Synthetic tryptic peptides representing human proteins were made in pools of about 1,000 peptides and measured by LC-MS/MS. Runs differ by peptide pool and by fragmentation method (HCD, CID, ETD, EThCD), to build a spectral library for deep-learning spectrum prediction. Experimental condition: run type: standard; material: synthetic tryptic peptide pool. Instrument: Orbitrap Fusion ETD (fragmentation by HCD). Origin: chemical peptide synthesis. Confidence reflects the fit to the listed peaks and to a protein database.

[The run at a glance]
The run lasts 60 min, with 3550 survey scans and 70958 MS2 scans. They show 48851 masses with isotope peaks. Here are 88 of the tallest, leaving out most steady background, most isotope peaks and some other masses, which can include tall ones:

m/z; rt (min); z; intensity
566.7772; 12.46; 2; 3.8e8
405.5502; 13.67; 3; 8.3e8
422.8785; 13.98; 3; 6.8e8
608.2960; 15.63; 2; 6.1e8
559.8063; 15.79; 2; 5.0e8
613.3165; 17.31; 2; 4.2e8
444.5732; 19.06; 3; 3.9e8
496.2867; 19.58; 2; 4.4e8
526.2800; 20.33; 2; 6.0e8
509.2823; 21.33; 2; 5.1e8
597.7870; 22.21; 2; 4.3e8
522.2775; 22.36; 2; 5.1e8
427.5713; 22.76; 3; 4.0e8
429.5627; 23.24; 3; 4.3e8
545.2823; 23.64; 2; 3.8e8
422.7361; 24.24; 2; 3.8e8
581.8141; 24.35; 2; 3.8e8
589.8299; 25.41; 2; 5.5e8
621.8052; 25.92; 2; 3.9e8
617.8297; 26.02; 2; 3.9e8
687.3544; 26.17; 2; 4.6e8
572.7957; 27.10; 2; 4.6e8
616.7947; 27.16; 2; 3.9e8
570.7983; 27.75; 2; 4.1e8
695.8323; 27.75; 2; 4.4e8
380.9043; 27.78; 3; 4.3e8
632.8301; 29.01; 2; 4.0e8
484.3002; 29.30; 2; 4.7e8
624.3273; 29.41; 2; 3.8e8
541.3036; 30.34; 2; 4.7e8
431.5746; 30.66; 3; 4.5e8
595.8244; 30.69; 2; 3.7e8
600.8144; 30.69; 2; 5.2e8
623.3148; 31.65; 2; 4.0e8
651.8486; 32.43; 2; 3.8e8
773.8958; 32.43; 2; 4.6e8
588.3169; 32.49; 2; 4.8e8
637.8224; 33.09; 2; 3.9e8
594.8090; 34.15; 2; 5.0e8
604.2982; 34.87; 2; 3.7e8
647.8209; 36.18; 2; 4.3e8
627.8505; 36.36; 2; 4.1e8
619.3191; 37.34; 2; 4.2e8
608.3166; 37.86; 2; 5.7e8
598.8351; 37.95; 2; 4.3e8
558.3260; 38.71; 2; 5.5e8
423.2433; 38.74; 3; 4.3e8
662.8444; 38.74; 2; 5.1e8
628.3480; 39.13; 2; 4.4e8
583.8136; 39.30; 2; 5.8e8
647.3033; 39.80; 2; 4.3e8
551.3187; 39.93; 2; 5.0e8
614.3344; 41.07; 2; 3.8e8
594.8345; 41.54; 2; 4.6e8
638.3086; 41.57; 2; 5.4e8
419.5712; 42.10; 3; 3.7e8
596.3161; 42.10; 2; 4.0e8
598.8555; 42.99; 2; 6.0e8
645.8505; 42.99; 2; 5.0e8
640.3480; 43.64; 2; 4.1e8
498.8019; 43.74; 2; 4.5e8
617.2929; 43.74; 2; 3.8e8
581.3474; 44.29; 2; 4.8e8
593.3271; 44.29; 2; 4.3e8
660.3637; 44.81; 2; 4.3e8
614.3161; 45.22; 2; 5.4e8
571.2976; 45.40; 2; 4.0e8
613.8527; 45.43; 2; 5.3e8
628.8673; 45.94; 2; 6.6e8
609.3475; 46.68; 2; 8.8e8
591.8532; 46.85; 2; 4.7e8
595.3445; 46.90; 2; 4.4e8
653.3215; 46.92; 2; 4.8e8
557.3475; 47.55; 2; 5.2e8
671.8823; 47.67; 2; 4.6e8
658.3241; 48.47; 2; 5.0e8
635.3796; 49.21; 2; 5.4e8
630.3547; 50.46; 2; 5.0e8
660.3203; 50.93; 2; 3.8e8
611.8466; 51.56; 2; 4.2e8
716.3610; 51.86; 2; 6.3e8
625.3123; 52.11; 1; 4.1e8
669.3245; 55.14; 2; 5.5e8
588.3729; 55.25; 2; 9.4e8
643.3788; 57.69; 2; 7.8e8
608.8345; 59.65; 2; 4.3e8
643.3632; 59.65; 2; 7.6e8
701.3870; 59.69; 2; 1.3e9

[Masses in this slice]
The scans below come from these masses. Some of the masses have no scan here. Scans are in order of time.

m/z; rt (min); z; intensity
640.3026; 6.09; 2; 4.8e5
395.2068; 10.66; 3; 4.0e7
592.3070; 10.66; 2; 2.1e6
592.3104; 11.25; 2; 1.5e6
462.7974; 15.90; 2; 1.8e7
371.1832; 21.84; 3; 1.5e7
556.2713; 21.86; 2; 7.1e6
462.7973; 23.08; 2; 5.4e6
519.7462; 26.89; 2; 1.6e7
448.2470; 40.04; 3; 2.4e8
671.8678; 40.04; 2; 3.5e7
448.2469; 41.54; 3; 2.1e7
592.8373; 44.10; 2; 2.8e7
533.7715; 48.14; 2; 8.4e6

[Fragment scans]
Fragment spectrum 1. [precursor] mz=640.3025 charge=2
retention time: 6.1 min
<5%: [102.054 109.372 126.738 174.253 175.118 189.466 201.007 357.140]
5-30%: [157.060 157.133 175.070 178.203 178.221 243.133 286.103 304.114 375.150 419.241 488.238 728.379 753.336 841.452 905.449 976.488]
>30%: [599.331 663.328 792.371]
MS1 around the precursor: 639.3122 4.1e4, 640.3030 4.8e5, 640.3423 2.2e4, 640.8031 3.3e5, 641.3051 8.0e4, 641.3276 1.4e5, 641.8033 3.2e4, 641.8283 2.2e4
What it could be: {"SSEALEPM[+15.9949]PFR": "very strong"}
Peak assignments:
m/z 663.328: y5
m/z 792.371: y6
m/z 599.331: y5-CH4SO
m/z 905.449: y7
m/z 375.150: b4
m/z 286.103: b3-H2O
m/z 728.379: y6-CH4SO
m/z 976.488: y8
m/z 304.114: b3
m/z 419.241: y3
m/z 488.238: b5
m/z 243.133: int(LE)
m/z 175.070: b2
m/z 841.452: y7-CH4SO
m/z 157.060: b2-H2O
m/z 357.140: b4-H2O
m/z 175.118: y1
m/z 102.054: immonium E

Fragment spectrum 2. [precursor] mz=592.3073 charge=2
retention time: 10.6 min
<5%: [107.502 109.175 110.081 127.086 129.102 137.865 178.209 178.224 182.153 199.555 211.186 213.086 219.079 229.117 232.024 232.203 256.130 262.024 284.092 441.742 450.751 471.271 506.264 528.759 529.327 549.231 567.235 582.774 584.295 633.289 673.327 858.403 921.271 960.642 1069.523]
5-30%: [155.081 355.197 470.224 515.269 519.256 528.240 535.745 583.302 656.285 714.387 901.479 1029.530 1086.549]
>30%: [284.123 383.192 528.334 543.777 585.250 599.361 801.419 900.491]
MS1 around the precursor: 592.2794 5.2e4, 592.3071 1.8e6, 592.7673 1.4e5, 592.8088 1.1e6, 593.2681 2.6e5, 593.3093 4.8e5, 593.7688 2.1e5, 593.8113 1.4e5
What it could be: {"PGEVSDAPQRK": "very strong"}
Peak assignments:
m/z 801.419: y7
m/z 284.123: b3
m/z 599.361: y5
m/z 383.192: b4
m/z 900.491: y8
m/z 585.250: b6
m/z 543.777: y10^2
m/z 583.302: p-H2O^2
m/z 355.197: a4
m/z 1086.549: y10
m/z 155.081: b2
m/z 714.387: y6
m/z 1029.530: y9
m/z 515.269: y9^2
m/z 901.479: y8 iso1
m/z 519.256: b10^2
m/z 656.285: b7
m/z 470.224: b5
m/z 567.235: b6-H2O
m/z 256.130: a3
m/z 506.264: y9-H2O^2
m/z 1069.523: y10-NH3
m/z 129.102: y1-H2O
m/z 441.742: y8-H2O^2
m/z 229.117: int(EV)
m/z 450.751: y8^2
m/z 127.086: a2

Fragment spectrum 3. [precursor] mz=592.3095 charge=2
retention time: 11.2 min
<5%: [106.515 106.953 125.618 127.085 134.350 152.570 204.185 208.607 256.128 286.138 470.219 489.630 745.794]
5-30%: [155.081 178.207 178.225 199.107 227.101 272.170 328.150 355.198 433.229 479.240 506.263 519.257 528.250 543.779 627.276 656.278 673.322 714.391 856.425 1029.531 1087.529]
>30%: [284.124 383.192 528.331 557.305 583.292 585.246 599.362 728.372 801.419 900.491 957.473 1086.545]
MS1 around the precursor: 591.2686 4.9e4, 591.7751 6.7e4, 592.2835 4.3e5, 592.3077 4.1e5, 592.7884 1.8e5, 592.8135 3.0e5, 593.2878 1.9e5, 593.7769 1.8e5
Same precursor as scan 2. Shared peaks include that scan's b10^2, y5, y6, y7, y8, y9, y10 and y10^2.
What it could be: {"PGEVSDAPQRK": "very strong"}
Peak assignments:
m/z 801.419: y7
m/z 599.362: y5
m/z 284.124: b3
m/z 1086.545: y10
m/z 383.192: b4
m/z 528.331: y4
m/z 585.246: b6
m/z 900.491: y8
m/z 543.779: y10^2
m/z 714.391: y6
m/z 155.081: b2
m/z 355.198: a4
m/z 519.257: b10^2
m/z 506.263: y9-H2O^2
m/z 1029.531: y9
m/z 470.219: b5
m/z 286.138: int(GEV)
m/z 256.128: a3
m/z 127.085: a2

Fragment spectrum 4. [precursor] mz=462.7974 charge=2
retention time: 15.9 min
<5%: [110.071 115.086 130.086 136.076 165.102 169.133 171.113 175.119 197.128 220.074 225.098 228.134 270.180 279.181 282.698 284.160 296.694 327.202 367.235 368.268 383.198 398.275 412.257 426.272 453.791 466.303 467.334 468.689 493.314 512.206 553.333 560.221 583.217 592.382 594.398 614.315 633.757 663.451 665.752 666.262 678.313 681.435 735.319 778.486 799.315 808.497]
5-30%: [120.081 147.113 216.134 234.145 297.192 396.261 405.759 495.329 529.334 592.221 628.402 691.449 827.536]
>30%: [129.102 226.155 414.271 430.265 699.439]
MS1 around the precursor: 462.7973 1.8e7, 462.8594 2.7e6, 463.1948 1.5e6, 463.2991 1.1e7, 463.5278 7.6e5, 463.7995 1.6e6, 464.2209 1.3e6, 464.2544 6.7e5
What it could be: {"PKAVVPVSK": "very strong"}
Peak assignments:
m/z 699.439: y7
m/z 129.102: y1-H2O
m/z 430.265: y4
m/z 226.155: b2
m/z 414.271: y8^2
m/z 234.145: y2
m/z 628.402: y6
m/z 827.536: y8
m/z 529.334: y5
m/z 297.192: b3
m/z 495.329: b5
m/z 147.113: y1
m/z 405.759: y8-NH3^2
m/z 691.449: b7
m/z 216.134: y2-H2O
m/z 396.261: b4
m/z 284.160: int(PVS)
m/z 412.257: y4-H2O
m/z 130.086: y1-NH3
m/z 467.334: a5
m/z 398.275: int(KAVV)
m/z 197.128: int(VP)
m/z 453.791: p-H2O^2
m/z 296.694: b6^2
m/z 778.486: b8
m/z 592.382: b6
m/z 367.235: int(AVVP)
m/z 681.435: y7-H2O
m/z 169.133: int(VP-CO)
m/z 368.268: a4
m/z 279.181: b3-H2O
m/z 171.113: int(AV)
m/z 270.180: int(AVV)
m/z 663.451: a7

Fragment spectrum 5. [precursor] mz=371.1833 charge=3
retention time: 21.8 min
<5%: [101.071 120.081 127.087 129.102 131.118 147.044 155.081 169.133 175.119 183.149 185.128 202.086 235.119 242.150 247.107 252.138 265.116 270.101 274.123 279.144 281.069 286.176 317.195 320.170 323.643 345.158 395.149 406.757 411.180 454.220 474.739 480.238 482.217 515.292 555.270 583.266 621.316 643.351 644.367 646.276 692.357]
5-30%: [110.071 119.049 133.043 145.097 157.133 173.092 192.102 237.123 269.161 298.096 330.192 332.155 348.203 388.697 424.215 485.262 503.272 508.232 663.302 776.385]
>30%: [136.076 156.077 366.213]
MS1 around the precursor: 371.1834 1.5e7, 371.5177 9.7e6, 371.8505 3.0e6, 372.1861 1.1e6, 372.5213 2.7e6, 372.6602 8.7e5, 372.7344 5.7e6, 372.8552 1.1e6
What it could be: {"YTALC[+57.0215]HPLH": "very strong"}
Peak assignments:
m/z 136.076: immonium Y
m/z 156.077: y1
m/z 366.213: y3
m/z 110.071: immonium H
m/z 145.097: int(TA-CO)
m/z 663.302: y5
m/z 157.133: int(AL-CO)
m/z 173.092: int(TA)
m/z 237.123: a2
m/z 485.262: y4-H2O
m/z 332.155: y5^2
m/z 388.697: y6^2
m/z 776.385: y6
m/z 269.161: y2
m/z 424.215: y7^2
m/z 298.096: int(C[+57.0215]H)
m/z 503.272: y4
m/z 133.043: immonium C(cam)
m/z 508.232: int(LC[+57.0215]HP)
m/z 348.203: y3-H2O
m/z 155.081: int(TA-H2O)
m/z 235.119: int(HP)
m/z 411.180: int(LC[+57.0215]H)
m/z 185.128: int(AL)
m/z 474.739: y8^2
m/z 247.107: b2-H2O
m/z 265.116: b2
m/z 270.101: int(C[+57.0215]H-CO)
m/z 252.138: y4^2
m/z 274.123: int(LC[+57.0215])
m/z 286.176: int(TAL)
m/z 482.217: int(ALC[+57.0215]H)
m/z 345.158: int(ALC[+57.0215])
m/z 395.149: int(C[+57.0215]HP)

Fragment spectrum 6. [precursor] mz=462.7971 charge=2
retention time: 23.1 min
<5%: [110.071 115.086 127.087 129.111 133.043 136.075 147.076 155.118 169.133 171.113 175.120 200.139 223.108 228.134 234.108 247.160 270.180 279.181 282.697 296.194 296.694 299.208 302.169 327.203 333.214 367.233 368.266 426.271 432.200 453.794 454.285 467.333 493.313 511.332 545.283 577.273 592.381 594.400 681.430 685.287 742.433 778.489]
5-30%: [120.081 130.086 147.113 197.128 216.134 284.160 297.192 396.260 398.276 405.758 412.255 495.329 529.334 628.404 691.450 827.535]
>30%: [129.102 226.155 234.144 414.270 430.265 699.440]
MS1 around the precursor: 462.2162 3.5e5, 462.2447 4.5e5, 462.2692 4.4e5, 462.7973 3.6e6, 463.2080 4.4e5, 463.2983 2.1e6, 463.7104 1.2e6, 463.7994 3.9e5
Same precursor as scan 4, but 7 min later. The peaks in common include that scan's y1, y2, y4, y5, y6, y7, y8 and y8^2.
What it could be: {"PKAVVPVSK": "very strong"}
Peak assignments:
m/z 430.265: y4
m/z 129.102: y1-H2O
m/z 699.440: y7
m/z 226.155: b2
m/z 414.270: y8^2
m/z 234.144: y2
m/z 529.334: y5
m/z 628.404: y6
m/z 827.535: y8
m/z 297.192: b3
m/z 495.329: b5
m/z 147.113: y1
m/z 405.758: y8-NH3^2
m/z 216.134: y2-H2O
m/z 396.260: b4
m/z 284.160: int(PVS)
m/z 691.450: b7
m/z 197.128: int(VP)
m/z 412.255: y4-H2O
m/z 398.276: int(KAVV)
m/z 130.086: y1-NH3
m/z 296.694: b6^2
m/z 467.333: a5
m/z 169.133: int(VP-CO)
m/z 367.233: int(AVVP)
m/z 592.381: b6
m/z 171.113: int(AV)
m/z 681.430: y7-H2O
m/z 270.180: int(AVV)
m/z 778.489: b8
m/z 333.214: y3
m/z 454.285: p-NH3^2
m/z 453.794: p-H2O^2
m/z 296.194: int(VVP)
m/z 368.266: a4
m/z 200.139: int(KA)
m/z 279.181: b3-H2O
m/z 299.208: int(KAV)

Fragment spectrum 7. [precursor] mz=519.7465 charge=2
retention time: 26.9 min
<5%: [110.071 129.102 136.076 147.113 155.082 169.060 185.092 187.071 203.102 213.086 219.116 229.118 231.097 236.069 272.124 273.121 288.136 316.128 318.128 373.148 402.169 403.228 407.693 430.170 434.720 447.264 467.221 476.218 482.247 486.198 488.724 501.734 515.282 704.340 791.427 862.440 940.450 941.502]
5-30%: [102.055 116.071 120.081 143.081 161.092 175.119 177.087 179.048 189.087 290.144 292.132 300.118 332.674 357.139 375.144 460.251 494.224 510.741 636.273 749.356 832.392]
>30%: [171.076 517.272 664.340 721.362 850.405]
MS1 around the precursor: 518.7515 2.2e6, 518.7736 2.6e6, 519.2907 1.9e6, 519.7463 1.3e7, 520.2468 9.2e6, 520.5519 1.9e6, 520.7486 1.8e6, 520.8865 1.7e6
What it could be: no confident match

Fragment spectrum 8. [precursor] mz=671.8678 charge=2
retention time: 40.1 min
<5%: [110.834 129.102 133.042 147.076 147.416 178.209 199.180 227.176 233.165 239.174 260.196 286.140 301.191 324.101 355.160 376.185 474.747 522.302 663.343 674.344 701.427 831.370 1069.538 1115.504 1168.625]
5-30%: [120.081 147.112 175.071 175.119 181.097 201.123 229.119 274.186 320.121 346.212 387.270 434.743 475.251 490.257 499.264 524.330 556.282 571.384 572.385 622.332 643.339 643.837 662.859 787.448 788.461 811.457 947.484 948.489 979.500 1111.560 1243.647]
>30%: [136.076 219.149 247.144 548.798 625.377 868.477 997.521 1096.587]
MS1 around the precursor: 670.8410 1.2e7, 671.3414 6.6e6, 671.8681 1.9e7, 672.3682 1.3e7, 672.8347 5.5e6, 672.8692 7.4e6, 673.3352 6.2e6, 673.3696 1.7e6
What it could be: {"VFVEGWTHLVR": "very strong"}
Peak assignments:
m/z 997.521: y8
m/z 247.144: b2
m/z 868.477: y7
m/z 219.149: a2
m/z 1096.587: y9
m/z 548.798: y9^2
m/z 625.377: y5
m/z 120.081: immonium F
m/z 622.332: y10^2
m/z 499.264: y8^2
m/z 811.457: y6
m/z 524.330: y4
m/z 490.257: y8-H2O^2
m/z 434.743: y7^2
m/z 346.212: b3
m/z 175.119: y1
m/z 274.186: y2
m/z 387.270: y3
m/z 1243.647: y10
m/z 229.119: int(VE)
m/z 475.251: b4
m/z 201.123: int(VE-CO)
m/z 662.859: p-H2O^2
m/z 376.185: int(FVE)
m/z 286.140: int(VEG)
m/z 1069.538: b9

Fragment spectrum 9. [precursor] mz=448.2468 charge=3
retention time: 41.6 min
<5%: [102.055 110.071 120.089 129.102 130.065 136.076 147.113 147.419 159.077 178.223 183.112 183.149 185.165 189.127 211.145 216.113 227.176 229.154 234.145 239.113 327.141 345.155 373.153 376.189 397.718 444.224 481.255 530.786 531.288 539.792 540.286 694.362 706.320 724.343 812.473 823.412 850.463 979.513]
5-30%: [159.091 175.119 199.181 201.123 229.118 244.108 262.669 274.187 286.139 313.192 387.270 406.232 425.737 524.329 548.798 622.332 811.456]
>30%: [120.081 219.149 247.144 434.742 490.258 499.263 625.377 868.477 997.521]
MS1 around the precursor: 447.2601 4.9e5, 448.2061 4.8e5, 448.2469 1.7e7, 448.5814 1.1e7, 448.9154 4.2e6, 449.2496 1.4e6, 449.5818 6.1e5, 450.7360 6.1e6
The same neutral mass as scan 8, in a different charge state. Recurring here: scan 8's y5, y6, y7, y7^2, y8, y8^2, y9^2 and y10^2.
What it could be: {"VFVEGWTHLVR": "very strong"}
Peak assignments:
m/z 219.149: a2
m/z 120.081: immonium F
m/z 868.477: y7
m/z 625.377: y5
m/z 490.258: y8-H2O^2
m/z 997.521: y8
m/z 434.742: y7^2
m/z 499.263: y8^2
m/z 247.144: b2
m/z 524.329: y4
m/z 548.798: y9^2
m/z 201.123: int(VE-CO)
m/z 387.270: y3
m/z 229.118: int(VE)
m/z 175.119: y1
m/z 159.091: immonium W
m/z 313.192: y5^2
m/z 811.456: y6
m/z 622.332: y10^2
m/z 262.669: y4^2
m/z 274.187: y2
m/z 286.139: int(VEG)
m/z 406.232: y6^2
m/z 425.737: y7-H2O^2
m/z 244.108: int(GW)
m/z 216.113: int(GW-CO)
m/z 812.473: y6 iso1
m/z 110.071: immonium H
m/z 979.513: y8-H2O
m/z 850.463: y7-H2O
m/z 397.718: y6-NH3^2
m/z 345.155: int(GWT)
m/z 539.792: y9-H2O^2
m/z 102.055: immonium E
m/z 373.153: int(EGW)
m/z 239.113: int(TH)
m/z 540.286: y9-NH3^2
m/z 327.141: int(GWT-H2O)
m/z 376.189: int(FVE)

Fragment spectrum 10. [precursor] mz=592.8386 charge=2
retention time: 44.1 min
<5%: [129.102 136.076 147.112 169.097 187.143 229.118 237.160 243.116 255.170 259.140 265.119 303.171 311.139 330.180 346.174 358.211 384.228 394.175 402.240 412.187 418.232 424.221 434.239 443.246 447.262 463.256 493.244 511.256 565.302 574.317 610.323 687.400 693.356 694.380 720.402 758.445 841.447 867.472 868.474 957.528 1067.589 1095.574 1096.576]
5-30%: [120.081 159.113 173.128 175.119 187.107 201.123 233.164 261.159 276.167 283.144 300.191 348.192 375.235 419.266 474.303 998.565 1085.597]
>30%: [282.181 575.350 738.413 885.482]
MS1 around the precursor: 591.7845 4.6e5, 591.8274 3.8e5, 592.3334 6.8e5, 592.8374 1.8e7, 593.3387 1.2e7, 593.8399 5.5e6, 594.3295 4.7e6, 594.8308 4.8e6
What it could be: {"VSLFYTVVTR": "very strong"}
Peak assignments:
m/z 738.413: y6
m/z 885.482: y7
m/z 575.350: y5
m/z 282.181: b3-H2O
m/z 998.565: y8
m/z 1085.597: y9
m/z 187.107: b2
m/z 233.164: int(LF-CO)
m/z 474.303: y4
m/z 120.081: immonium F
m/z 159.113: a2
m/z 375.235: y3
m/z 300.191: b3
m/z 261.159: int(LF)
m/z 201.123: int(SL)
m/z 173.128: int(SL-CO)
m/z 419.266: a4
m/z 348.192: int(SLF)
m/z 175.119: y1
m/z 276.167: y2
m/z 283.144: int(FY-CO)
m/z 720.402: y6-H2O
m/z 136.076: immonium Y
m/z 169.097: b2-H2O
m/z 311.139: int(FY)
m/z 434.239: y7-H2O^2
m/z 868.474: y7-H2O iso1
m/z 867.472: y7-H2O
m/z 447.262: b4
m/z 511.256: int(SLFY)
m/z 330.180: int(SLF-H2O)
m/z 259.140: y2-NH3
m/z 358.211: y3-NH3
m/z 1067.589: y9-H2O
m/z 394.175: int(FYT-H2O)
m/z 693.356: b6-H2O
m/z 265.119: int(YT)
m/z 412.187: int(FYT)
m/z 443.246: y7^2
m/z 610.323: b5
m/z 463.256: int(YTVV)
m/z 424.221: int(LFY)

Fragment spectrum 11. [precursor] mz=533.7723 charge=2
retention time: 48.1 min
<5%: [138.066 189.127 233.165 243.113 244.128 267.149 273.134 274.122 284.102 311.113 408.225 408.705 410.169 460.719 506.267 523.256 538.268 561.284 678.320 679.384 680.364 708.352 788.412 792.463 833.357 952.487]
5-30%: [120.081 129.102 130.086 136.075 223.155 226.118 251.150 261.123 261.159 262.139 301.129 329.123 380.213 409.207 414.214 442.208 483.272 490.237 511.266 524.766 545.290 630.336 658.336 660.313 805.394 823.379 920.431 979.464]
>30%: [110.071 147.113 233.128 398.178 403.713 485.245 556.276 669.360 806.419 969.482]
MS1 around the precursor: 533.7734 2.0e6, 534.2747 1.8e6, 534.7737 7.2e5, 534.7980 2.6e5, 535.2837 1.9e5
What it could be: {"PYHIFFDK": "very strong"}
Peak assignments:
m/z 806.419: y6
m/z 233.128: a2
m/z 403.713: y6^2
m/z 556.276: y4
m/z 669.360: y5
m/z 398.178: b3
m/z 969.482: y7
m/z 110.071: immonium H
m/z 485.245: y7^2
m/z 147.113: y1
m/z 262.139: y2
m/z 261.123: b2
m/z 129.102: y1-H2O
m/z 409.207: y3
m/z 130.086: y1-NH3
m/z 511.266: b4
m/z 251.150: int(HI)
m/z 301.129: int(YH)
m/z 223.155: int(HI-CO)
m/z 658.336: b5
m/z 920.431: b7
m/z 524.766: p-H2O^2
m/z 120.081: immonium F
m/z 136.075: immonium Y
m/z 414.214: int(YHI)
m/z 545.290: int(HIFF)
m/z 261.159: int(IF)
m/z 483.272: a4
m/z 630.336: a5
m/z 244.128: y2-H2O
m/z 460.719: b7^2
m/z 788.412: y6-H2O
m/z 561.284: int(YHIF)
m/z 243.113: b2-H2O
m/z 523.256: int(IFFD)
m/z 410.169: int(FFD)
m/z 233.165: int(IF-CO)
m/z 273.134: int(YH-CO)
m/z 538.268: y4-H2O
m/z 408.225: int(IFF)

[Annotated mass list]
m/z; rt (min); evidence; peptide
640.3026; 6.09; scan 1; SSEALEPM[+15.9949]PFR
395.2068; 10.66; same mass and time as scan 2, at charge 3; PGEVSDAPQRK
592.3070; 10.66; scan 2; PGEVSDAPQRK
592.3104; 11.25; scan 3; PGEVSDAPQRK
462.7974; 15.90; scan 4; PKAVVPVSK
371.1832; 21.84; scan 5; YTALC[+57.0215]HPLH
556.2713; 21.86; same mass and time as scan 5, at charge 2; YTALC[+57.0215]HPLH
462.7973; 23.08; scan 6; PKAVVPVSK
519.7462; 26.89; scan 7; unassigned
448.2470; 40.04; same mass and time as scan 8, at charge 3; VFVEGWTHLVR
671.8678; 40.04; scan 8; VFVEGWTHLVR
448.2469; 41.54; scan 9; VFVEGWTHLVR
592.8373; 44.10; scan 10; VSLFYTVVTR
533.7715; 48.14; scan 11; PYHIFFDK